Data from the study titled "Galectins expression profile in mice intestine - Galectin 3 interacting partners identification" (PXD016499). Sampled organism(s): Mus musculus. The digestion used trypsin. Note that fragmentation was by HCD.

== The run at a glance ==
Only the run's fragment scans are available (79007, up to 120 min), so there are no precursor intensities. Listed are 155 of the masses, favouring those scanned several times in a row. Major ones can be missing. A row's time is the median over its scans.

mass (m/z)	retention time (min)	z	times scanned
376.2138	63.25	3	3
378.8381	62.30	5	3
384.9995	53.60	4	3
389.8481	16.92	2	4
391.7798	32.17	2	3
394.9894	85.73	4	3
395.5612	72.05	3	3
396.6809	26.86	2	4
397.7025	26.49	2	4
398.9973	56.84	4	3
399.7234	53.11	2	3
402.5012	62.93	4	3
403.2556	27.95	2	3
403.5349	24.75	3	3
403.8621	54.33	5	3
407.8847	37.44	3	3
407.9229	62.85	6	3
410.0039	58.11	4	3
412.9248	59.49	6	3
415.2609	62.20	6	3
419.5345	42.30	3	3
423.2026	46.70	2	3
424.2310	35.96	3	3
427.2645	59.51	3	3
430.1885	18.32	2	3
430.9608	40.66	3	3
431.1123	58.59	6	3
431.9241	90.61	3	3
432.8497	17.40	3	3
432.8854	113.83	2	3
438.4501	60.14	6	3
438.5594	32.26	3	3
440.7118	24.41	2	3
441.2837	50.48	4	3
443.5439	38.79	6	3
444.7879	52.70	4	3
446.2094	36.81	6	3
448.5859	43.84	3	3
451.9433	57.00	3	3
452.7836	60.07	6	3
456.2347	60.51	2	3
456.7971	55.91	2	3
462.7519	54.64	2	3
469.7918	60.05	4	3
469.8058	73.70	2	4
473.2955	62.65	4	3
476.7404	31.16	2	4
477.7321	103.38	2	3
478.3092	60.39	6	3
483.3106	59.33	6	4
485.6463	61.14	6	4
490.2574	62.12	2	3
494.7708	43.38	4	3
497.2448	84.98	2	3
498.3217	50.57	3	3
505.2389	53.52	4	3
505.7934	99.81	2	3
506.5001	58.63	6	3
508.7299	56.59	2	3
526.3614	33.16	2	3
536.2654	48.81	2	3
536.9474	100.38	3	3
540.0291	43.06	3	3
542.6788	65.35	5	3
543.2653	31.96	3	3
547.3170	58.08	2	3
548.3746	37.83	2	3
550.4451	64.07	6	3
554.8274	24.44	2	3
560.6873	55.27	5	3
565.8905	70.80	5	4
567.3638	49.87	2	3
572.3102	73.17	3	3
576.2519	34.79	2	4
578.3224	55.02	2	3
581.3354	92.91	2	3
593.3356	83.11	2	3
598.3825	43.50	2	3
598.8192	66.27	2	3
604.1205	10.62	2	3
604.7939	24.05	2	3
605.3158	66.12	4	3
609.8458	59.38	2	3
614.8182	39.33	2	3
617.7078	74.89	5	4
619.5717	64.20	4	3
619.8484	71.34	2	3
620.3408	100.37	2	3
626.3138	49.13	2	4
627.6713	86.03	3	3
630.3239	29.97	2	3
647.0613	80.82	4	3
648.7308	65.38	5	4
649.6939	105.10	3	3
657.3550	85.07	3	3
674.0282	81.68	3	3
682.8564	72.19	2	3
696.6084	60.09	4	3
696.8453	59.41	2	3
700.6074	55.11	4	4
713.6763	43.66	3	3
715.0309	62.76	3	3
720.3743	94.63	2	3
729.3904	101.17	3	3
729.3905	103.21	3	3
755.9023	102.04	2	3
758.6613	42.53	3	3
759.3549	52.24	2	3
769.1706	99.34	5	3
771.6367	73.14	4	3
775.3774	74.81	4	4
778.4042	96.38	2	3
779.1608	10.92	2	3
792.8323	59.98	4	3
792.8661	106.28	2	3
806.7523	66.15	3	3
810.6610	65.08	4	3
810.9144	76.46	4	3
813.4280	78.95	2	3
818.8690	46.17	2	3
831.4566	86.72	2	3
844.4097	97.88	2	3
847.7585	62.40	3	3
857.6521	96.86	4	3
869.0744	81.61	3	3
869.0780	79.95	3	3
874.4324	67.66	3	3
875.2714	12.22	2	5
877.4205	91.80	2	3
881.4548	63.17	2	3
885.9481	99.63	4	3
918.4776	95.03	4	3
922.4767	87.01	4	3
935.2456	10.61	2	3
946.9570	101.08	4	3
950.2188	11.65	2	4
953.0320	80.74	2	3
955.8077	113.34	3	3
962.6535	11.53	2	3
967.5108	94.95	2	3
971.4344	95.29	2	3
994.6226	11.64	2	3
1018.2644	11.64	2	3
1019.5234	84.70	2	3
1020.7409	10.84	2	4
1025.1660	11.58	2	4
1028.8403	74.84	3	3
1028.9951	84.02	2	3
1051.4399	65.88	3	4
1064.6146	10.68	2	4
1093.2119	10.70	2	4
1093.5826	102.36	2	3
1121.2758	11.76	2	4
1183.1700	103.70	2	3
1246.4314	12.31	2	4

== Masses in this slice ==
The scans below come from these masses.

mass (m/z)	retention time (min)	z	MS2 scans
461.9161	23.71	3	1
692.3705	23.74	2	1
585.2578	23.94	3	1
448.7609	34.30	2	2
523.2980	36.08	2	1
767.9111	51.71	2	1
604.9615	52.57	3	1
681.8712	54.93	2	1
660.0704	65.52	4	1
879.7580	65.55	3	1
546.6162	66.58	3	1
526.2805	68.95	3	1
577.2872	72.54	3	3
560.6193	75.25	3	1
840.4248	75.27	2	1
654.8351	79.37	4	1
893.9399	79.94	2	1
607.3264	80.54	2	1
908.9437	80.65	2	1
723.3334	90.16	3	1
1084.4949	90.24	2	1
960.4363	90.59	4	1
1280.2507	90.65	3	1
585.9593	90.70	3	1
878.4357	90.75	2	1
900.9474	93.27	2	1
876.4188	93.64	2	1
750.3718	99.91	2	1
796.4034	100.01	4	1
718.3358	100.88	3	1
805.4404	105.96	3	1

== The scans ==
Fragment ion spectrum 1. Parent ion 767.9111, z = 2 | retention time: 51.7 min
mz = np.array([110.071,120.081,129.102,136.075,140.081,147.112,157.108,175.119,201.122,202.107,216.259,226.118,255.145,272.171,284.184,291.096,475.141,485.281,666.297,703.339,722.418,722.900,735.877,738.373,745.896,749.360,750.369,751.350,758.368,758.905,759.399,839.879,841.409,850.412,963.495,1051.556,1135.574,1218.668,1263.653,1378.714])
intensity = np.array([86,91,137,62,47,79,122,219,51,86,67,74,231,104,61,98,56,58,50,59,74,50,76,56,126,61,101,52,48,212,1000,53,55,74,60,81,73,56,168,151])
Annotation:
| m/z | ion |
|---|---|
| 175.12 | y(1)+ |
| 272.17 | y(2)+ |
| 1218.67 | y(11)+ |
| 1378.71 | y(12)+ |
| 751.35 | b(6)+ |
| 850.41 | b(7)+ |
| 963.50 | b(8)+ |
| 1135.57 | b(10)+ |
| 1263.65 | b(11)+ |
| 157.11 | y(1)-H2O+ |
| 255.15 | y(2)-NH3+ |
| 758.91 | prec-H2O++ |
| 759.40 | prec-NH3++ |
| 226.12 | internal QP |
| 136.08 | Y immonium |
Interpretation: RC[+57.0215]LYASVLTAQPR (0.99)

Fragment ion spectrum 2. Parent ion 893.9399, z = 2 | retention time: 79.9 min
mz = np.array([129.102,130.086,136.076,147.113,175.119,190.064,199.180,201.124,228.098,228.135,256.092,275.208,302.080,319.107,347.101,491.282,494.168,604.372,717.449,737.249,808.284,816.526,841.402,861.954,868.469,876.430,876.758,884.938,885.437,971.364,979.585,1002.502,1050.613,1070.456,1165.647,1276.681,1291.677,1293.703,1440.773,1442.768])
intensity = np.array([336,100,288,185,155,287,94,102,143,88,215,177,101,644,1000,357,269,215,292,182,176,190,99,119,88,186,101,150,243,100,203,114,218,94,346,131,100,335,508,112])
Annotation:
| m/z | ion |
|---|---|
| 147.11 | y(1)+ |
| 275.21 | y(2)+ |
| 491.28 | y(4)+ |
| 604.37 | y(5)+ |
| 717.45 | y(6)+ |
| 816.53 | y(7)+ |
| 979.59 | y(8)+ |
| 1050.61 | y(9)+ |
| 1165.65 | y(10)+ |
| 1293.70 | y(11)+ |
| 1440.77 | y(12)+ |
| 347.10 | b(2)+ |
| 494.17 | b(3)+ |
| 737.25 | b(5)+ |
| 808.28 | b(6)+ |
| 971.36 | b(7)+ |
| 129.10 | y(1)-H2O+ |
| 130.09 | y(1)-NH3+ |
| 1276.68 | y(11)-NH3+ |
| 190.06 | a(1)+ |
| 319.11 | a(2)+ |
| 884.94 | prec-H2O++ |
| 885.44 | prec-NH3++ |
| 201.12 | internal LS |
| 136.08 | Y immonium |
Interpretation: [+57.0215]-C[+57.0215]EFQDAYVLLSEKK (0.70); else C[+57.0215]E[+57.0215]FQDAYVLLSEKK (0.05); else none of these (0.25)
Positional isomers that this scan does not fully resolve.

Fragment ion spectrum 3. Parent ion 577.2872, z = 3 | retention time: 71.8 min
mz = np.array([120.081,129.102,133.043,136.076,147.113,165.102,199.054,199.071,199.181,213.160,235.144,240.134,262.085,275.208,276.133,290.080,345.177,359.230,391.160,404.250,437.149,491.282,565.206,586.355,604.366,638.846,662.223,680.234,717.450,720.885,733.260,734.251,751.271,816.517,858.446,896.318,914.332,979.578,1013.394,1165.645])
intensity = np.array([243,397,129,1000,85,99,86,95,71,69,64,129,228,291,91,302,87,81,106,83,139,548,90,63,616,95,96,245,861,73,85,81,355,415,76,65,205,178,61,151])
Annotation:
| m/z | ion |
|---|---|
| 147.11 | y(1)+ |
| 275.21 | y(2)+ |
| 404.25 | y(3)+ |
| 491.28 | y(4)+ |
| 604.37 | y(5)+ |
| 717.45 | y(6)+ |
| 359.23 | y(6)++ |
| 816.52 | y(7)+ |
| 979.58 | y(8)+ |
| 1165.65 | y(10)+ |
| 720.89 | y(12)++ |
| 290.08 | b(2)+ |
| 437.15 | b(3)+ |
| 565.21 | b(4)+ |
| 680.23 | b(5)+ |
| 751.27 | b(6)+ |
| 914.33 | b(7)+ |
| 1013.39 | b(8)+ |
| 129.10 | y(1)-H2O+ |
| 586.36 | y(5)-H2O+ |
| 638.85 | y(11)-NH3++ |
| 662.22 | b(5)-H2O+ |
| 733.26 | b(6)-H2O+ |
| 734.25 | b(6)-NH3+ |
| 896.32 | b(7)-H2O+ |
| 133.04 | a(1)+ |
| 262.09 | a(2)+ |
| 213.16 | internal VL |
| 276.13 | internal FQ |
| 345.18 | internal SEK |
| 391.16 | internal FQD |
| 120.08 | F immonium |
| 136.08 | Y immonium |
Interpretation: C[+57.0215]EFQDAYVLLSEKK (0.99)

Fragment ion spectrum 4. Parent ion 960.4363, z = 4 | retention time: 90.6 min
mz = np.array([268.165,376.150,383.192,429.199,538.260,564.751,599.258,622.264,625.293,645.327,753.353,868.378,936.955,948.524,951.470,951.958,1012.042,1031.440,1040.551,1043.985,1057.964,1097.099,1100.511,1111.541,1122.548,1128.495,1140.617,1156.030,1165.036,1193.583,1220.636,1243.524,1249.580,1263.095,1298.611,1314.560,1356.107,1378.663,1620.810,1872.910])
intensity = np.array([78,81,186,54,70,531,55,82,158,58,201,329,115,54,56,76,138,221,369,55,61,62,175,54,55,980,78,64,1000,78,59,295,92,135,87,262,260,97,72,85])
Annotation:
| m/z | ion |
|---|---|
| 538.26 | y(4)+ |
| 625.29 | y(5)+ |
| 753.35 | y(6)+ |
| 868.38 | y(7)+ |
| 1031.44 | y(8)+ |
| 1128.50 | y(9)+ |
| 564.75 | y(9)++ |
| 1243.52 | y(10)+ |
| 622.26 | y(10)++ |
| 1314.56 | y(11)+ |
| 948.52 | b(10)+ |
| 1620.81 | b(15)+ |
| 1872.91 | b(17)+ |
| 936.96 | b(17)++ |
| 1100.51 | b(20)++ |
| 1165.04 | b(21)++ |
| 1263.10 | b(23)++ |
| 1298.61 | b(24)++ |
| 1356.11 | b(25)++ |
| 268.17 | b(3)-H2O+ |
| 1156.03 | b(21)-H2O++ |
| 376.15 | internal DPY |
| 383.19 | internal PVAD |
Interpretation: ITAAQALAHAYFAQYHDPDDEPVADPYDQSFESR (0.90)

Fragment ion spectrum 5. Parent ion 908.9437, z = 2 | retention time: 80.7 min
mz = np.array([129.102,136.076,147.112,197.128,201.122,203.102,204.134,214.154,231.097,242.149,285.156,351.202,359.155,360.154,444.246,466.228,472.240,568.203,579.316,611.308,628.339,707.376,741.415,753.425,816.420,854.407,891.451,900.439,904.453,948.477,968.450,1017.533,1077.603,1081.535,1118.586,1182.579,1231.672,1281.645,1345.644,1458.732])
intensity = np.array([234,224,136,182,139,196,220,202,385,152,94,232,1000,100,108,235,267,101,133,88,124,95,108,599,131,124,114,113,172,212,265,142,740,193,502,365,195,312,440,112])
Annotation:
| m/z | ion |
|---|---|
| 147.11 | y(1)+ |
| 204.13 | y(2)+ |
| 351.20 | y(3)+ |
| 466.23 | y(4)+ |
| 579.32 | y(5)+ |
| 707.38 | y(6)+ |
| 854.41 | y(7)+ |
| 968.45 | y(8)+ |
| 1081.54 | y(9)+ |
| 1182.58 | y(10)+ |
| 1345.64 | y(11)+ |
| 1458.73 | y(12)+ |
| 231.10 | b(2)+ |
| 359.16 | b(3)+ |
| 472.24 | b(4)+ |
| 129.10 | y(1)-H2O+ |
| 904.45 | y(8)-CH4SO+ |
| 1017.53 | y(9)-CH4SO+ |
| 1118.59 | y(10)-CH4SO+ |
| 1281.65 | y(11)-CH4SO+ |
| 203.10 | a(2)+ |
| 444.25 | a(4)+ |
| 214.15 | internal QI-CO |
| 242.15 | internal QI |
| 136.08 | Y immonium |
Interpretation: TEQIYTLNM[+15.9949]QLDFGK (0.99)

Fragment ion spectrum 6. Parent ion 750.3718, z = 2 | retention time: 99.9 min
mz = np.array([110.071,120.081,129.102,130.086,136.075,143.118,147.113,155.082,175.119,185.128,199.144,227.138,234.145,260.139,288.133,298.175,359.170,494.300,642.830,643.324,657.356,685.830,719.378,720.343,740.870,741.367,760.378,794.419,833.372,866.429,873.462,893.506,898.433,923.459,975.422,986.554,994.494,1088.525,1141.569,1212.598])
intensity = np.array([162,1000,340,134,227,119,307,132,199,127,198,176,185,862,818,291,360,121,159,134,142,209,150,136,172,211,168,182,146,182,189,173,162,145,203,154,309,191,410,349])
Annotation:
| m/z | ion |
|---|---|
| 147.11 | y(1)+ |
| 234.15 | y(2)+ |
| 494.30 | y(4)+ |
| 657.36 | y(5)+ |
| 794.42 | y(6)+ |
| 923.46 | y(7)+ |
| 994.49 | y(8)+ |
| 1141.57 | y(9)+ |
| 1212.60 | y(10)+ |
| 288.13 | b(2)+ |
| 359.17 | b(3)+ |
| 129.10 | y(1)-H2O+ |
| 130.09 | y(1)-NH3+ |
| 260.14 | a(2)+ |
| 741.37 | prec-H2O++ |
| 110.07 | H immonium |
| 120.08 | F immonium |
| 136.08 | Y immonium |
Interpretation: [+26.0157]-NFAFAEHYFLSK (0.85); else none of these (0.15)

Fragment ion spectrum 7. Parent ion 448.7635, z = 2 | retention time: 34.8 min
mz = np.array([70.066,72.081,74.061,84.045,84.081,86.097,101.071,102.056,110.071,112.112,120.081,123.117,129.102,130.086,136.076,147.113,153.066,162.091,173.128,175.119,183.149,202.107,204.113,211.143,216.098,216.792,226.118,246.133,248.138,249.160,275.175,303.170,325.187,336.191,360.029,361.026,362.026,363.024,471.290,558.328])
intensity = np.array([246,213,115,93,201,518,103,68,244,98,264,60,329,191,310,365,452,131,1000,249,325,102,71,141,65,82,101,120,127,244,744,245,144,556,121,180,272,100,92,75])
Annotation:
| m/z | ion |
|---|---|
| 147.11 | y(1)+ |
| 471.29 | y(4)+ |
| 558.33 | y(5)+ |
| 211.14 | b(2)+ |
| 129.10 | y(1)-H2O+ |
| 130.09 | y(1)-NH3+ |
| 112.11 | a(1)+ |
| 183.15 | a(2)+ |
| 325.19 | internal PQV |
| 70.07 | P immonium |
| 72.08 | V immonium |
| 84.05 | Q-NH3 immonium |
| 84.08 | K-NH3 immonium |
| 86.10 | L/I immonium |
| 101.07 | Q immonium |
Interpretation: [+26.0157]-LAQSPQVK (0.70); else none of these (0.30)

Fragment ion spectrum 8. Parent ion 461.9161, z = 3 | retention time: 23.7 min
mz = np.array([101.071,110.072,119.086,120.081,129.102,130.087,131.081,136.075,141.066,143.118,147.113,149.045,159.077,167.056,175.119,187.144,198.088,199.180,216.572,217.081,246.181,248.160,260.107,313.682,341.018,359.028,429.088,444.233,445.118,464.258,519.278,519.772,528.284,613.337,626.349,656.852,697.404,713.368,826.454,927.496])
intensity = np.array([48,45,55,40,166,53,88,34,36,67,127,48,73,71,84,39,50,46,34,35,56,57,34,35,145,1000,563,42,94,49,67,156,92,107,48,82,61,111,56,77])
Annotation:
| m/z | ion |
|---|---|
| 147.11 | y(1)+ |
| 713.37 | y(6)+ |
| 826.45 | y(7)+ |
| 927.50 | y(8)+ |
| 464.26 | y(8)++ |
| 528.28 | y(9)++ |
| 613.34 | y(11)++ |
| 656.85 | y(12)++ |
| 159.08 | b(2)+ |
| 129.10 | y(1)-H2O+ |
| 130.09 | y(1)-NH3+ |
| 519.28 | y(9)-H2O++ |
| 519.77 | y(9)-NH3++ |
| 141.07 | b(2)-H2O+ |
| 198.09 | b(3)-H2O+ |
| 131.08 | a(2)+ |
| 101.07 | Q immonium |
| 110.07 | H immonium |
Interpretation: ASGLQTLSDAHRK (0.99)

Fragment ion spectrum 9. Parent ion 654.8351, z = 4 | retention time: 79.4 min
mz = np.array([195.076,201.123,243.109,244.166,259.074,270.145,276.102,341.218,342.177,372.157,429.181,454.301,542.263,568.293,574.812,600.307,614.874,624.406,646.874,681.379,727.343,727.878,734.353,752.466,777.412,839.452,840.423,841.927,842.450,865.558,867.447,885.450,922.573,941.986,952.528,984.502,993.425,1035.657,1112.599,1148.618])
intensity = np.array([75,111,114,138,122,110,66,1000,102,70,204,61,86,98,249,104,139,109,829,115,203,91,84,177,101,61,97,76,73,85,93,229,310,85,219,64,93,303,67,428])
Annotation:
| m/z | ion |
|---|---|
| 984.50 | y(8)+ |
| 1112.60 | y(9)+ |
| 727.88 | y(12)++ |
| 777.41 | y(13)++ |
| 841.93 | y(14)++ |
| 885.45 | y(15)++ |
| 941.99 | y(16)++ |
| 243.11 | b(2)+ |
| 342.18 | b(3)+ |
| 734.35 | b(6)+ |
Interpretation: NQVYTQLSEVDQVKEDLTEHIK (0.90)

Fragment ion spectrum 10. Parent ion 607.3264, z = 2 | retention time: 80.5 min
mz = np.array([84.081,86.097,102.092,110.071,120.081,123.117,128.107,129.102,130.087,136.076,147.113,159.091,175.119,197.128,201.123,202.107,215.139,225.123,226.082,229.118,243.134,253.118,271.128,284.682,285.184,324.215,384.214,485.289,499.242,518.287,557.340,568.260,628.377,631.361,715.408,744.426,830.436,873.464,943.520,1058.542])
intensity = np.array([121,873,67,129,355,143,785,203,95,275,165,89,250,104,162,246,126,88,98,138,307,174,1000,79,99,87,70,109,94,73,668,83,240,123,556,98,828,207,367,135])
Annotation:
| m/z | ion |
|---|---|
| 175.12 | y(1)+ |
| 557.34 | y(5)+ |
| 628.38 | y(6)+ |
| 715.41 | y(7)+ |
| 830.44 | y(8)+ |
| 943.52 | y(9)+ |
| 1058.54 | y(10)+ |
| 271.13 | b(2)+ |
| 384.21 | b(3)+ |
| 499.24 | b(4)+ |
| 253.12 | b(2)-H2O+ |
| 568.26 | b(5)-H2O+ |
| 128.11 | a(1)+ |
| 243.13 | a(2)+ |
| 197.13 | internal IT-H2O |
| 201.12 | internal DI-CO |
| 215.14 | internal IT |
| 229.12 | internal DI |
| 86.10 | L/I immonium |
Interpretation: [+42.0106]-LDIDSAPITAR (0.85); else none of these (0.15)

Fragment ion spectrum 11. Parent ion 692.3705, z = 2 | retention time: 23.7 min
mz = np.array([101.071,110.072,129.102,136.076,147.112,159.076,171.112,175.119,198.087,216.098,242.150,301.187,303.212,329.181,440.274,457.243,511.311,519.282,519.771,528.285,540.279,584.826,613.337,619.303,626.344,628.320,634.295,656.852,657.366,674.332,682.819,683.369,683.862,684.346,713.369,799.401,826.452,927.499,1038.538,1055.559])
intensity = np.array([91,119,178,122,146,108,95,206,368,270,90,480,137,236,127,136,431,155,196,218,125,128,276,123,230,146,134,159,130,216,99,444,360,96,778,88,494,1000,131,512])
Same neutral mass as scan 8, in a different charge state and at about the same time. The peaks in common include that scan's b(2)+, y(1)+, y(6)+, y(7)+, y(8)+, y(9)++, y(11)++ and y(12)++.
Annotation:
| m/z | ion |
|---|---|
| 147.11 | y(1)+ |
| 303.21 | y(2)+ |
| 440.27 | y(3)+ |
| 511.31 | y(4)+ |
| 626.34 | y(5)+ |
| 713.37 | y(6)+ |
| 826.45 | y(7)+ |
| 927.50 | y(8)+ |
| 1055.56 | y(9)+ |
| 528.29 | y(9)++ |
| 584.83 | y(10)++ |
| 613.34 | y(11)++ |
| 656.85 | y(12)++ |
| 159.08 | b(2)+ |
| 216.10 | b(3)+ |
| 329.18 | b(4)+ |
| 457.24 | b(5)+ |
| 129.10 | y(1)-H2O+ |
| 1038.54 | y(9)-NH3+ |
| 519.28 | y(9)-H2O++ |
| 519.77 | y(9)-NH3++ |
| 198.09 | b(3)-H2O+ |
| 540.28 | b(6)-H2O+ |
| 301.19 | a(4)+ |
| 683.37 | prec-H2O++ |
| 683.86 | prec-NH3++ |
| 171.11 | internal GL |
| 242.15 | internal LQ |
| 101.07 | Q immonium |
| 110.07 | H immonium |
Interpretation: ASGLQTLSDAHRK (0.99)

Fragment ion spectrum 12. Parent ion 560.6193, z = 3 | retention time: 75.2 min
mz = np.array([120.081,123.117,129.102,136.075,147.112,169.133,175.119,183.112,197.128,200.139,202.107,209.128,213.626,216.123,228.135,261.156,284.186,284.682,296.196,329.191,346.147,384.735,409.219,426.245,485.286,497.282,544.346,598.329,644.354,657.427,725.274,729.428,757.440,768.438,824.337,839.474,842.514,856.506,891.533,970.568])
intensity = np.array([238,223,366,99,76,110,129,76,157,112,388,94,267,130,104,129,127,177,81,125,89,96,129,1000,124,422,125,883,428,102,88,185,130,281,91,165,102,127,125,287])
Annotation:
| m/z | ion |
|---|---|
| 175.12 | y(1)+ |
| 644.35 | y(5)+ |
| 757.44 | y(6)+ |
| 856.51 | y(7)+ |
| 725.27 | b(6)+ |
| 824.34 | b(7)+ |
| 839.47 | y(7)-NH3+ |
Interpretation: [+42.0106]-AEDTEHVVIPVC[+57.0215]LR (0.35); else none of these (0.65)

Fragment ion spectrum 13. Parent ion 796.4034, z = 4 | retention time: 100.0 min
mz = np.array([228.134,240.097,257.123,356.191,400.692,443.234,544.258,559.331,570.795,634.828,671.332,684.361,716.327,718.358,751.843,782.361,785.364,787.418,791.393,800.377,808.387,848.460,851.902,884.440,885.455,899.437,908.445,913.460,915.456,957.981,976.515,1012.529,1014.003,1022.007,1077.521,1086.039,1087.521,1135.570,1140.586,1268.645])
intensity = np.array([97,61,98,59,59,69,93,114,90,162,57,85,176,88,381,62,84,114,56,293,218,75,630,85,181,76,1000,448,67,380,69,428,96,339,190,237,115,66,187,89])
Annotation:
| m/z | ion |
|---|---|
| 559.33 | y(4)+ |
| 885.46 | y(7)+ |
| 443.23 | y(7)++ |
| 1087.52 | y(9)+ |
| 544.26 | y(9)++ |
| 716.33 | y(12)++ |
| 751.84 | y(13)++ |
| 808.39 | y(14)++ |
| 851.90 | y(15)++ |
| 908.45 | y(16)++ |
| 957.98 | y(17)++ |
| 1022.01 | y(18)++ |
| 1086.04 | y(19)++ |
| 1135.57 | y(20)++ |
| 718.36 | y(25)++++ |
| 671.33 | b(6)+ |
| 800.38 | b(7)+ |
| 400.69 | b(7)++ |
| 913.46 | b(8)+ |
| 1012.53 | b(9)+ |
| 1140.59 | b(10)+ |
| 570.80 | b(10)++ |
| 1268.65 | b(11)+ |
| 634.83 | b(11)++ |
| 684.36 | b(12)++ |
| 899.44 | y(16)-H2O++ |
| 1077.52 | y(19)-NH3++ |
| 782.36 | b(7)-H2O+ |
| 228.13 | internal VQ |
| 257.12 | internal QQ |
| 356.19 | internal VQQ |
Interpretation: KPSETQELVQQVLSLATQDSDNPDLRDR (0.99)

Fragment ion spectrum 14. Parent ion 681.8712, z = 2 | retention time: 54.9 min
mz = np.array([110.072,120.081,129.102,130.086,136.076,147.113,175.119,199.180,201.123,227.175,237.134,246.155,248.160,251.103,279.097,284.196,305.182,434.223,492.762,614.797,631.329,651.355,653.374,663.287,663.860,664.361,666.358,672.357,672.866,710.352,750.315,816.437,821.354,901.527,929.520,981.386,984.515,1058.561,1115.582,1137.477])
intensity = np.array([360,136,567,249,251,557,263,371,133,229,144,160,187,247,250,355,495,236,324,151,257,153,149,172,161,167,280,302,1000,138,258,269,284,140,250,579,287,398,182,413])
Annotation:
| m/z | ion |
|---|---|
| 147.11 | y(1)+ |
| 248.16 | y(2)+ |
| 305.18 | y(3)+ |
| 434.22 | y(4)+ |
| 653.37 | b(5)+ |
| 816.44 | b(6)+ |
| 929.52 | b(7)+ |
| 1058.56 | b(8)+ |
| 1115.58 | b(9)+ |
| 129.10 | y(1)-H2O+ |
| 130.09 | y(1)-NH3+ |
| 901.53 | a(7)+ |
| 672.87 | prec-H2O++ |
| 136.08 | Y immonium |
Interpretation: [+42.0106]-LNRLNYIEGTK (0.65); else none of these (0.35)

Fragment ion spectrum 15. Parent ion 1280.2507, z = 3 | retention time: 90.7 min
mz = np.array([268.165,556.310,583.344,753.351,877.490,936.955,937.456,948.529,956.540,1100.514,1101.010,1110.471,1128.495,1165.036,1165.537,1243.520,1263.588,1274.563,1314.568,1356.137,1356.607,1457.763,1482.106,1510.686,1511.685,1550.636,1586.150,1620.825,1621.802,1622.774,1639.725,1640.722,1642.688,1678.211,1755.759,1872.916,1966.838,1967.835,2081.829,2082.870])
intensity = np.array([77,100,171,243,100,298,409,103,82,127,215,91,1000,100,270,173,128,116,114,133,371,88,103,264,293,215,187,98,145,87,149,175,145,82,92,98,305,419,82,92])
The same neutral mass as scan 4, at another charge and at about the same time. The peaks in common include scan 4's b(17)+, b(17)++, b(20)++, b(21)++, y(6)+, y(9)+, y(10)+ and y(11)+.
Annotation:
| m/z | ion |
|---|---|
| 753.35 | y(6)+ |
| 1128.50 | y(9)+ |
| 1243.52 | y(10)+ |
| 1314.57 | y(11)+ |
| 1510.69 | y(13)+ |
| 1639.73 | y(14)+ |
| 1966.84 | y(17)+ |
| 2081.83 | y(18)+ |
| 556.31 | b(6)+ |
| 877.49 | b(9)+ |
| 948.53 | b(10)+ |
| 1457.76 | b(14)+ |
| 1620.83 | b(15)+ |
| 1872.92 | b(17)+ |
| 936.96 | b(17)++ |
| 1100.51 | b(20)++ |
| 1165.04 | b(21)++ |
| 1356.14 | b(25)++ |
| 1110.47 | y(9)-H2O+ |
| 268.17 | b(3)-H2O+ |
| 1274.56 | prec-NH3+++ |
| 937.46 | b(17)++ M+1 |
| 1101.01 | b(20)++ M+1 |
| 1165.54 | b(21)++ M+1 |
| 1511.69 | y(13)+ M+1 |
| 1640.72 | y(14)+ M+1 |
| 1967.84 | y(17)+ M+1 |
Interpretation: ITAAQALAHAYFAQYHDPDDEPVADPYDQSFESR (0.90)

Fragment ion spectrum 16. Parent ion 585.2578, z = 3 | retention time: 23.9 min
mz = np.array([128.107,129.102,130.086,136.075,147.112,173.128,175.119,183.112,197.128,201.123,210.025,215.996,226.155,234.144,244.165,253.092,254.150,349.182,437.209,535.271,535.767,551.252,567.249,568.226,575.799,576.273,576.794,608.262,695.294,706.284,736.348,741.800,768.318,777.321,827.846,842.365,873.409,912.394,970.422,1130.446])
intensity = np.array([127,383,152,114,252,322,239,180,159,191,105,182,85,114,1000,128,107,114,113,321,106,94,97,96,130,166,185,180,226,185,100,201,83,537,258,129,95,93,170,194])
Annotation:
| m/z | ion |
|---|---|
| 175.12 | y(1)+ |
| 349.18 | y(3)+ |
| 608.26 | y(6)+ |
| 695.29 | y(7)+ |
| 842.37 | y(8)+ |
| 970.42 | y(10)+ |
| 1130.45 | y(11)+ |
| 706.28 | y(14)++ |
| 741.80 | y(15)++ |
| 777.32 | y(16)++ |
| 827.85 | y(17)++ |
| 201.12 | b(2)+ |
| 912.39 | b(10)+ |
| 768.32 | y(16)-H2O++ |
| 183.11 | b(2)-H2O+ |
| 254.15 | b(3)-H2O+ |
| 173.13 | a(2)+ |
| 244.17 | a(3)+ |
Interpretation: VTAASGHC[+57.0215]GAFSGSDSSR (0.99)

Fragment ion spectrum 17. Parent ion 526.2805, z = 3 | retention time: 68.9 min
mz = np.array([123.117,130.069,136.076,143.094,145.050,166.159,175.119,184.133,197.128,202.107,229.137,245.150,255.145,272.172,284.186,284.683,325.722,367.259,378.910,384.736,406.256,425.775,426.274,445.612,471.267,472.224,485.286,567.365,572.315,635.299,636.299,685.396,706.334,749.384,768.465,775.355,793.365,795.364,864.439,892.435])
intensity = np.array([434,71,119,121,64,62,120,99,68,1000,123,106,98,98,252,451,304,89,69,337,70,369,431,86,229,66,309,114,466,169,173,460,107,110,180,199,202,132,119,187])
Against scan 1, this peptide measures about 42.01 Da heavier. Shared peaks include scan 1's y(1)+ and y(2)+. Shifted by that mass: that scan's b(6)+ to 793.37, b(7)+ to 892.44.
Annotation:
| m/z | ion |
|---|---|
| 175.12 | y(1)+ |
| 272.17 | y(2)+ |
| 471.27 | y(4)+ |
| 572.32 | y(5)+ |
| 685.40 | y(6)+ |
| 635.30 | b(4)+ |
| 706.33 | b(5)+ |
| 793.37 | b(6)+ |
| 892.44 | b(7)+ |
| 255.15 | y(2)-NH3+ |
| 775.36 | b(6)-H2O+ |
| 864.44 | a(7)+ |
| 136.08 | Y immonium |
Interpretation: [+42.0106]-RC[+57.0215]LYASVLTAQPR (0.65); else none of these (0.35)

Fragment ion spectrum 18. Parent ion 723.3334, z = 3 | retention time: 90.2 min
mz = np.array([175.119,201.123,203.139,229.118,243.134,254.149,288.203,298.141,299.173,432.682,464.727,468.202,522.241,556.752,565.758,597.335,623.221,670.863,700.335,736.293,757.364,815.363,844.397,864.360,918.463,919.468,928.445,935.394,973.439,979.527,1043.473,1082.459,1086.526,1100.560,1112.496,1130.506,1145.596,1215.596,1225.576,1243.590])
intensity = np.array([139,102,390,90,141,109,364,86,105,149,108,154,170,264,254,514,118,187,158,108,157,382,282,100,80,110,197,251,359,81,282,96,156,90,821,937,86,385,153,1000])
Annotation:
| m/z | ion |
|---|---|
| 175.12 | y(1)+ |
| 288.20 | y(2)+ |
| 597.34 | y(5)+ |
| 299.17 | y(5)++ |
| 757.36 | y(6)+ |
| 844.40 | y(7)+ |
| 973.44 | y(8)+ |
| 1086.53 | y(9)+ |
| 623.22 | b(5)+ |
| 736.29 | b(6)+ |
| 864.36 | b(7)+ |
| 935.39 | b(8)+ |
| 1082.46 | b(9)+ |
| 1215.60 | y(10)-H2O+ |
Interpretation: AM[+15.9949]M[+15.9949]QELQAFLESC[+57.0215]PPDLR (0.99)

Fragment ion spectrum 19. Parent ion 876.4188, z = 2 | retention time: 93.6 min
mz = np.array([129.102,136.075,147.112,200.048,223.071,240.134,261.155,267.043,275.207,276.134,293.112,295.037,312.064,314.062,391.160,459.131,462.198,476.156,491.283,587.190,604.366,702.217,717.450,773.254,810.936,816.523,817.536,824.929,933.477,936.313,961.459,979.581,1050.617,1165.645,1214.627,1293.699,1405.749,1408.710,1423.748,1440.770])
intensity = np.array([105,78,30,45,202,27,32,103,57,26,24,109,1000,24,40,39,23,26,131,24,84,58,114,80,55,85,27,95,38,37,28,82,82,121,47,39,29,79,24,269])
Against scan 3, this peptide measures about 21.98 Da heavier. Shared peaks include that scan's y(1)+, y(2)+, y(4)+, y(5)+, y(6)+, y(7)+, y(8)+ and y(10)+. Moved by the same mass: that scan's b(2)+ to 312.06, b(3)+ to 459.13, b(4)+ to 587.19, b(5)+ to 702.22, b(6)+ to 773.25.
Annotation:
| m/z | ion |
|---|---|
| 147.11 | y(1)+ |
| 275.21 | y(2)+ |
| 491.28 | y(4)+ |
| 604.37 | y(5)+ |
| 717.45 | y(6)+ |
| 816.52 | y(7)+ |
| 979.58 | y(8)+ |
| 1050.62 | y(9)+ |
| 1165.65 | y(10)+ |
| 1293.70 | y(11)+ |
| 1440.77 | y(12)+ |
| 312.06 | b(2)+ |
| 459.13 | b(3)+ |
| 587.19 | b(4)+ |
| 702.22 | b(5)+ |
| 773.25 | b(6)+ |
| 936.31 | b(7)+ |
| 129.10 | y(1)-H2O+ |
| 1423.75 | y(12)-NH3+ |
| 276.13 | internal FQ |
| 391.16 | internal FQD |
| 462.20 | internal FQDA |
| 136.08 | Y immonium |
Interpretation: C[+57.0215]EFQDAYVLLSEKK with a sodium ion in place of a proton (+21.982 Da) (unlocalised) (0.90)

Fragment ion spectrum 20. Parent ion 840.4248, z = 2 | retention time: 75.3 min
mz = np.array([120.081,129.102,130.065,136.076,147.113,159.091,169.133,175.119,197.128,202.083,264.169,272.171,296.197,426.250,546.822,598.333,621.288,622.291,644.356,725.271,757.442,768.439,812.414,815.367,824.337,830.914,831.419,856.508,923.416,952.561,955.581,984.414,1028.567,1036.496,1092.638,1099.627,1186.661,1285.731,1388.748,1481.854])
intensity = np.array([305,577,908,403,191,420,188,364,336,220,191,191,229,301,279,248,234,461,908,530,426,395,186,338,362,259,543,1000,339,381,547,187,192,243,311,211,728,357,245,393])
Annotation:
| m/z | ion |
|---|---|
| 175.12 | y(1)+ |
| 644.36 | y(5)+ |
| 757.44 | y(6)+ |
| 856.51 | y(7)+ |
| 955.58 | y(8)+ |
| 1092.64 | y(9)+ |
| 546.82 | y(9)++ |
| 725.27 | b(6)+ |
| 824.34 | b(7)+ |
| 923.42 | b(8)+ |
| 1036.50 | b(9)+ |
| 831.42 | prec-H2O++ |
Interpretation: [+42.0106]-AEDTEHVVIPVC[+57.0215]LR (0.35); else none of these (0.65)

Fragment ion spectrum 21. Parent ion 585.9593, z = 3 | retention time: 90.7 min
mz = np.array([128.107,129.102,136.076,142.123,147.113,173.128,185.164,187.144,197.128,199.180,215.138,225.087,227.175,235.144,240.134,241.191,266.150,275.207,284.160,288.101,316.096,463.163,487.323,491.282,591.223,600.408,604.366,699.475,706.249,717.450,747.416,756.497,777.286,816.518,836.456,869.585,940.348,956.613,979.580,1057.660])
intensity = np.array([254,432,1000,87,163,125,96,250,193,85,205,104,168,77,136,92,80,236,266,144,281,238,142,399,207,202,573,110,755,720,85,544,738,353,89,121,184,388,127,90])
Against scan 3, this peptide measures about 26.02 Da heavier. Recurring here: that scan's y(1)+, y(2)+, y(4)+, y(5)+, y(6)+, y(7)+ and y(8)+. Shifted by that mass: scan 3's b(2)+ to 316.10, b(3)+ to 463.16, b(4)+ to 591.22, b(5)+ to 706.25, b(6)+ to 777.29.
Annotation:
| m/z | ion |
|---|---|
| 147.11 | y(1)+ |
| 275.21 | y(2)+ |
| 491.28 | y(4)+ |
| 604.37 | y(5)+ |
| 717.45 | y(6)+ |
| 816.52 | y(7)+ |
| 979.58 | y(8)+ |
| 316.10 | b(2)+ |
| 463.16 | b(3)+ |
| 591.22 | b(4)+ |
| 706.25 | b(5)+ |
| 777.29 | b(6)+ |
| 940.35 | b(7)+ |
| 129.10 | y(1)-H2O+ |
| 288.10 | a(2)+ |
| 199.18 | internal LL-CO |
| 227.18 | internal LL |
| 136.08 | Y immonium |
Interpretation: [+26.0157]-C[+57.0215]EFQDAYVLLSEKK (0.90)

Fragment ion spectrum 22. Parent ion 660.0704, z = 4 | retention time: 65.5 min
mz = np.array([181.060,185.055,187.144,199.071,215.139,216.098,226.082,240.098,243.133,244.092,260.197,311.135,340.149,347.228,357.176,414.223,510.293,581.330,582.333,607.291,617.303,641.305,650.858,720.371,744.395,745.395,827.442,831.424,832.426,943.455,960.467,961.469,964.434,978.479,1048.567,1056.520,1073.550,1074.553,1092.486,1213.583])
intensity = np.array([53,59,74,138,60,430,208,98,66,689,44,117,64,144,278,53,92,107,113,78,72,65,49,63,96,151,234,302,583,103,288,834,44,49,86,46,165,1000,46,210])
Annotation:
| m/z | ion |
|---|---|
| 617.30 | y(5)+ |
| 827.44 | y(7)+ |
| 414.22 | y(7)++ |
| 240.10 | b(2)-H2O+ |
| 311.14 | b(3)-H2O+ |
Interpretation: EQAVGPWYHPSAQETQPLFGEHK with an M+1 precursor (0.60); else none of these (0.40)

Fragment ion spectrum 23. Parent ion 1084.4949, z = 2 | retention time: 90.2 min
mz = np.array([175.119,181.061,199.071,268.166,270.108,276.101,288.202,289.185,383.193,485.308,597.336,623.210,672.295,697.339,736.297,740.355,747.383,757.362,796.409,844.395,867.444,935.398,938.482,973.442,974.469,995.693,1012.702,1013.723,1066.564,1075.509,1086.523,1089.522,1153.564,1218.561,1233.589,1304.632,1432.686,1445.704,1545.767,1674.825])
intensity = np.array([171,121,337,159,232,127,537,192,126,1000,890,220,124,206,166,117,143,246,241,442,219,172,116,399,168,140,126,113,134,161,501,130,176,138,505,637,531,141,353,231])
The same neutral mass as scan 18, in a different charge state and at about the same time. Recurring here: that scan's b(8)+, y(1)+, y(2)+, y(5)+, y(6)+, y(7)+, y(8)+ and y(9)+.
Annotation:
| m/z | ion |
|---|---|
| 175.12 | y(1)+ |
| 288.20 | y(2)+ |
| 597.34 | y(5)+ |
| 757.36 | y(6)+ |
| 844.40 | y(7)+ |
| 973.44 | y(8)+ |
| 1086.52 | y(9)+ |
| 1233.59 | y(10)+ |
| 1304.63 | y(11)+ |
| 1432.69 | y(12)+ |
| 1545.77 | y(13)+ |
| 1674.83 | y(14)+ |
| 623.21 | b(5)+ |
| 736.30 | b(6)+ |
| 935.40 | b(8)+ |
| 276.10 | internal M[+15.9949]Q |
Interpretation: AM[+15.9949]M[+15.9949]QELQAFLESC[+57.0215]PPDLR (0.99)

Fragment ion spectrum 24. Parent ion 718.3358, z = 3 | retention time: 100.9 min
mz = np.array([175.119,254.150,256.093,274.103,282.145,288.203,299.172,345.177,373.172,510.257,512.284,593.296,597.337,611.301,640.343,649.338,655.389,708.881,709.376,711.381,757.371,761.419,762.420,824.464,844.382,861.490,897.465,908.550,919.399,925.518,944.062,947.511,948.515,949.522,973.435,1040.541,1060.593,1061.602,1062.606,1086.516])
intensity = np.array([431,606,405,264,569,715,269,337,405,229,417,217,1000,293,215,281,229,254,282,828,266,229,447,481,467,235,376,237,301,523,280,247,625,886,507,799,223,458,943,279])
Annotation:
| m/z | ion |
|---|---|
| 175.12 | y(1)+ |
| 288.20 | y(2)+ |
| 597.34 | y(5)+ |
| 299.17 | y(5)++ |
| 757.37 | y(6)+ |
| 844.38 | y(7)+ |
| 973.44 | y(8)+ |
| 1086.52 | y(9)+ |
| 919.40 | b(8)+ |
Interpretation: AMM[+15.9949]QELQAFLESC[+57.0215]PPDLR with an M+1 precursor (0.60); else AM[+15.9949]MQELQAFLESC[+57.0215]PPDLR with an M+1 precursor (0.30)
Positional isomers that this scan does not fully resolve.

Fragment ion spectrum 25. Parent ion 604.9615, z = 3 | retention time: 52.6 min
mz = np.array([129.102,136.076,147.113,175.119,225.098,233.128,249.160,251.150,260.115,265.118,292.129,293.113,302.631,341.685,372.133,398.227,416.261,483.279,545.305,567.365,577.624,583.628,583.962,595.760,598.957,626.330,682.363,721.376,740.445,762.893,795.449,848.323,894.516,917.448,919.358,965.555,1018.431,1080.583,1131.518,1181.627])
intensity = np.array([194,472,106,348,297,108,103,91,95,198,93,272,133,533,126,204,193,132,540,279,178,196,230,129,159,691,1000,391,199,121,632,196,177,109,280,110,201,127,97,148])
Annotation:
| m/z | ion |
|---|---|
| 175.12 | y(1)+ |
| 416.26 | y(3)+ |
| 545.31 | y(4)+ |
| 682.36 | y(5)+ |
| 341.69 | y(5)++ |
| 795.45 | y(6)+ |
| 398.23 | y(6)++ |
| 894.52 | y(7)+ |
| 965.56 | y(8)+ |
| 483.28 | y(8)++ |
| 1080.58 | y(9)+ |
| 1181.63 | y(10)+ |
| 721.38 | y(12)++ |
| 225.10 | b(2)+ |
| 372.13 | b(3)+ |
| 848.32 | b(7)+ |
| 919.36 | b(8)+ |
| 1018.43 | b(9)+ |
| 1131.52 | b(10)+ |
| 583.63 | prec-CH4SO+++ |
| 598.96 | prec-H2O+++ |
| 251.15 | internal LH |
| 265.12 | internal YT |
| 136.08 | Y immonium |
| 583.96 | prec-CH4SO+++ M+1 |
Interpretation: HSM[+15.9949]PYTDAVLHEIQR (0.99)

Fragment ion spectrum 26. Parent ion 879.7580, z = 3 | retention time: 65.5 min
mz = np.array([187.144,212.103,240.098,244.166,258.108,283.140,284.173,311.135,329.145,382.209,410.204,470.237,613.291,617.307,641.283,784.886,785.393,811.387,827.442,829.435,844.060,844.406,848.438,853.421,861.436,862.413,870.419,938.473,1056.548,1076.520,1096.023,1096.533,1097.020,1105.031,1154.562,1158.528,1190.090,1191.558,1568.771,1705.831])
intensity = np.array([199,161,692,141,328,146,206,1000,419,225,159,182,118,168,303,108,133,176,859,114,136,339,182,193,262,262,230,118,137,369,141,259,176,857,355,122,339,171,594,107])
Annotation:
| m/z | ion |
|---|---|
| 284.17 | y(2)+ |
| 470.24 | y(4)+ |
| 617.31 | y(5)+ |
| 827.44 | y(7)+ |
| 1056.55 | y(9)+ |
| 1568.77 | y(14)+ |
| 784.89 | y(14)++ |
| 1705.83 | y(15)+ |
| 853.42 | y(15)++ |
| 1076.52 | y(18)++ |
| 1105.03 | y(19)++ |
| 1154.56 | y(20)++ |
| 1190.09 | y(21)++ |
| 258.11 | b(2)+ |
| 329.15 | b(3)+ |
| 938.47 | y(8)-NH3+ |
| 844.41 | y(15)-H2O++ |
| 1096.02 | y(19)-H2O++ |
| 240.10 | b(2)-H2O+ |
| 311.14 | b(3)-H2O+ |
| 410.20 | b(4)-H2O+ |
| 785.39 | y(14)++ M+1 |
| 1096.53 | y(19)-H2O++ M+1 |
Interpretation: EQAVGPWYHPSAQETQPLFGEHK with an M+1 precursor (0.99)

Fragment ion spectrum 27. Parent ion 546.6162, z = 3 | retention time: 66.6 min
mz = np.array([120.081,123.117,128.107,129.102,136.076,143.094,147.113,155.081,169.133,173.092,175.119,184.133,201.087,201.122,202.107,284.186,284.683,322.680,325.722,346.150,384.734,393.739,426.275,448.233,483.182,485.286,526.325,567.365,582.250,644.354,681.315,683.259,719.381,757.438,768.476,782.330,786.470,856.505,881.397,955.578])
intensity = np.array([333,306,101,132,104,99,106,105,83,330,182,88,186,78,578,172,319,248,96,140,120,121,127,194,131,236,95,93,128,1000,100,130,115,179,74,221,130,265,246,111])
Annotation:
| m/z | ion |
|---|---|
| 175.12 | y(1)+ |
| 448.23 | y(3)+ |
| 644.35 | y(5)+ |
| 322.68 | y(5)++ |
| 757.44 | y(6)+ |
| 856.51 | y(7)+ |
| 955.58 | y(8)+ |
| 719.38 | y(12)++ |
| 201.09 | b(2)+ |
| 683.26 | b(6)+ |
| 782.33 | b(7)+ |
| 881.40 | b(8)+ |
| 173.09 | a(2)+ |
| 483.18 | internal DTEH |
Interpretation: AEDTEHVVIPVC[+57.0215]LR (0.99)

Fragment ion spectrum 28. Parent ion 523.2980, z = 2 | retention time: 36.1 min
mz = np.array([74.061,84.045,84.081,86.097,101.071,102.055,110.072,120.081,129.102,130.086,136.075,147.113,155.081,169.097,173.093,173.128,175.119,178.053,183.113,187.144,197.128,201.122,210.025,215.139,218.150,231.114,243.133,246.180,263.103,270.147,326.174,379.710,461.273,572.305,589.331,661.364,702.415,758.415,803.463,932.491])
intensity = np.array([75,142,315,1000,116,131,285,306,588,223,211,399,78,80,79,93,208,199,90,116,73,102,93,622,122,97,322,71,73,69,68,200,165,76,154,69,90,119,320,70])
Annotation:
| m/z | ion |
|---|---|
| 147.11 | y(1)+ |
| 246.18 | y(2)+ |
| 461.27 | y(4)+ |
| 589.33 | y(5)+ |
| 702.42 | y(6)+ |
| 803.46 | y(7)+ |
| 243.13 | b(2)+ |
| 129.10 | y(1)-H2O+ |
| 130.09 | y(1)-NH3+ |
| 572.31 | y(5)-NH3+ |
| 326.17 | b(3)-H2O+ |
| 215.14 | a(2)+ |
| 74.06 | T immonium |
| 84.05 | E-H2O immonium |
| 84.08 | K-NH3 immonium |
| 86.10 | L/I immonium |
| 101.07 | Q immonium |
| 102.06 | E immonium |
Interpretation: LETLQSQVK (0.99)

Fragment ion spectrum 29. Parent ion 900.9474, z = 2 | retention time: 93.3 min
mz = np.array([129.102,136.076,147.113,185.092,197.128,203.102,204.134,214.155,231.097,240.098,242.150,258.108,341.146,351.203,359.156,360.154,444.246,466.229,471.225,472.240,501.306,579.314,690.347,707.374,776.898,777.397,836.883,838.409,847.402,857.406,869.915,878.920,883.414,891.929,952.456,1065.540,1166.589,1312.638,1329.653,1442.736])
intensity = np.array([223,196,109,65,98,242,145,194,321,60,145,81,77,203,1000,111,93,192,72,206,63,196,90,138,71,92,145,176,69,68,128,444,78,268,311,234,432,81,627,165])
Relative to scan 5, the neutral mass is about 15.99 Da lighter. Recurring here: scan 5's b(3)+, b(4)+, y(1)+, y(2)+, y(3)+, y(4)+, y(5)+ and y(6)+. Shifted by that mass: that scan's y(7)+ to 838.41, y(8)+ to 952.46, y(9)+ to 1065.54, y(10)+ to 1166.59, y(11)+ to 1329.65.
Annotation:
| m/z | ion |
|---|---|
| 147.11 | y(1)+ |
| 204.13 | y(2)+ |
| 351.20 | y(3)+ |
| 466.23 | y(4)+ |
| 579.31 | y(5)+ |
| 707.37 | y(6)+ |
| 838.41 | y(7)+ |
| 952.46 | y(8)+ |
| 1065.54 | y(9)+ |
| 1166.59 | y(10)+ |
| 1329.65 | y(11)+ |
| 1442.74 | y(12)+ |
| 231.10 | b(2)+ |
| 359.16 | b(3)+ |
| 472.24 | b(4)+ |
| 129.10 | y(1)-H2O+ |
| 690.35 | y(6)-NH3+ |
| 776.90 | y(13)-H2O++ |
| 341.15 | b(3)-H2O+ |
| 203.10 | a(2)+ |
| 444.25 | a(4)+ |
| 214.16 | internal QI-CO |
| 240.10 | internal EQ-H2O |
| 242.15 | internal QI |
| 258.11 | internal EQ |
| 136.08 | Y immonium |
| 777.40 | y(13)-H2O++ M+1 |
Interpretation: TEQIYTLNMQLDFGK (0.99)

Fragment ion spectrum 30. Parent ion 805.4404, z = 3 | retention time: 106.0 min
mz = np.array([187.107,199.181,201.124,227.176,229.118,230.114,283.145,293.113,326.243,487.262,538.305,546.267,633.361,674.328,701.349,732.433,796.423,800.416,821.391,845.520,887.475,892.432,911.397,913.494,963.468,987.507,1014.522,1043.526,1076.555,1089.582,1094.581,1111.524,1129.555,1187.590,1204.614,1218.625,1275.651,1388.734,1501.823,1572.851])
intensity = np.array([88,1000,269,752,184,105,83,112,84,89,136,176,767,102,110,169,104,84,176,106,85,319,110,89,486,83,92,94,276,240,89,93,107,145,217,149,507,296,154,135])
Annotation:
| m/z | ion |
|---|---|
| 546.27 | y(4)+ |
| 674.33 | y(5)+ |
| 821.39 | y(6)+ |
| 892.43 | y(7)+ |
| 963.47 | y(8)+ |
| 1076.56 | y(9)+ |
| 1204.61 | y(10)+ |
| 1275.65 | y(11)+ |
| 1388.73 | y(12)+ |
| 1501.82 | y(13)+ |
| 1572.85 | y(14)+ |
| 1094.58 | y(20)++ |
| 227.18 | b(2)+ |
| 326.24 | b(3)+ |
| 913.49 | b(9)+ |
| 1187.59 | y(10)-NH3+ |
| 199.18 | a(2)+ |
| 187.11 | internal VS |
| 230.11 | internal TQ |
Interpretation: LIVSTQAEALLAQLAAFQHFDK (0.99)

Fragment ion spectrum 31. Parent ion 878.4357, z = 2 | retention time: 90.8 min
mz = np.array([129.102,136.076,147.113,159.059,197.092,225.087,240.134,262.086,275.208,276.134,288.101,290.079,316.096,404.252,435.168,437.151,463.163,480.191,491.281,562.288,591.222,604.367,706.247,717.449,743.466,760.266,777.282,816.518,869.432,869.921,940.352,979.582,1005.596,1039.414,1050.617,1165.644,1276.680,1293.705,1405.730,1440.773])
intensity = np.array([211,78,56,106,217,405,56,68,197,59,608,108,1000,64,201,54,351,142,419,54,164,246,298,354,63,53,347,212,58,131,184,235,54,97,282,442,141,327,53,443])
The same neutral mass as scan 21, in a different charge state and at about the same time. Shared peaks include scan 21's b(7)+, y(1)+, y(2)+, y(4)+, y(5)+, y(6)+, y(7)+ and y(8)+.
Annotation:
| m/z | ion |
|---|---|
| 147.11 | y(1)+ |
| 275.21 | y(2)+ |
| 404.25 | y(3)+ |
| 491.28 | y(4)+ |
| 604.37 | y(5)+ |
| 717.45 | y(6)+ |
| 816.52 | y(7)+ |
| 979.58 | y(8)+ |
| 1050.62 | y(9)+ |
| 1165.64 | y(10)+ |
| 1293.71 | y(11)+ |
| 1440.77 | y(12)+ |
| 316.10 | b(2)+ |
| 463.16 | b(3)+ |
| 591.22 | b(4)+ |
| 706.25 | b(5)+ |
| 777.28 | b(6)+ |
| 940.35 | b(7)+ |
| 1039.41 | b(8)+ |
| 129.10 | y(1)-H2O+ |
| 1276.68 | y(11)-NH3+ |
| 760.27 | b(6)-NH3+ |
| 159.06 | a(1)+ |
| 288.10 | a(2)+ |
| 435.17 | a(3)+ |
| 869.43 | prec-H2O++ |
| 869.92 | prec-NH3++ |
| 276.13 | internal FQ |
| 136.08 | Y immonium |
Interpretation: [+26.0157]-C[+57.0215]EFQDAYVLLSEKK (0.90)

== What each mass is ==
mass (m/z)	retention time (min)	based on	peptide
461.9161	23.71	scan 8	ASGLQTLSDAHRK
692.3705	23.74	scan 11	ASGLQTLSDAHRK
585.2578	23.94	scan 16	VTAASGHC[+57.0215]GAFSGSDSSR
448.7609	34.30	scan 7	[+26.0157]-LAQSPQVK (uncertain)
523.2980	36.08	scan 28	LETLQSQVK
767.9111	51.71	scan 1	RC[+57.0215]LYASVLTAQPR
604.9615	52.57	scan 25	HSM[+15.9949]PYTDAVLHEIQR
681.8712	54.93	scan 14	[+42.0106]-LNRLNYIEGTK (uncertain)
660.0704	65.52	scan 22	EQAVGPWYHPSAQETQPLFGEHK with an M+1 precursor (uncertain)
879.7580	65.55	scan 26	EQAVGPWYHPSAQETQPLFGEHK with an M+1 precursor
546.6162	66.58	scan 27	AEDTEHVVIPVC[+57.0215]LR
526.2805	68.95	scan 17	[+42.0106]-RC[+57.0215]LYASVLTAQPR (uncertain)
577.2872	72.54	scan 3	C[+57.0215]EFQDAYVLLSEKK
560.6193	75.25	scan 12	[+42.0106]-AEDTEHVVIPVC[+57.0215]LR (only a guess)
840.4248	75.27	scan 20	[+42.0106]-AEDTEHVVIPVC[+57.0215]LR (only a guess)
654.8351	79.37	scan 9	NQVYTQLSEVDQVKEDLTEHIK
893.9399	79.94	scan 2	[+57.0215]-C[+57.0215]EFQDAYVLLSEKK (uncertain)
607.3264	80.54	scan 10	[+42.0106]-LDIDSAPITAR
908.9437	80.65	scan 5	TEQIYTLNM[+15.9949]QLDFGK
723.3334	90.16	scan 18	AM[+15.9949]M[+15.9949]QELQAFLESC[+57.0215]PPDLR
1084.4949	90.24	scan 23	AM[+15.9949]M[+15.9949]QELQAFLESC[+57.0215]PPDLR
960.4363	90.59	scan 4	ITAAQALAHAYFAQYHDPDDEPVADPYDQSFESR
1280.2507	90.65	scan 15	ITAAQALAHAYFAQYHDPDDEPVADPYDQSFESR
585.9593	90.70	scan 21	[+26.0157]-C[+57.0215]EFQDAYVLLSEKK
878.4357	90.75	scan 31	[+26.0157]-C[+57.0215]EFQDAYVLLSEKK
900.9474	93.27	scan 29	TEQIYTLNMQLDFGK
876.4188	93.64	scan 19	C[+57.0215]EFQDAYVLLSEKK with a sodium ion in place of a proton (+21.982 Da); the site is not settled
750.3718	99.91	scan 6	[+26.0157]-NFAFAEHYFLSK
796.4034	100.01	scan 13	KPSETQELVQQVLSLATQDSDNPDLRDR
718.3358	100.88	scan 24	AMM[+15.9949]QELQAFLESC[+57.0215]PPDLR with an M+1 precursor (site uncertain)
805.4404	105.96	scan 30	LIVSTQAEALLAQLAAFQHFDK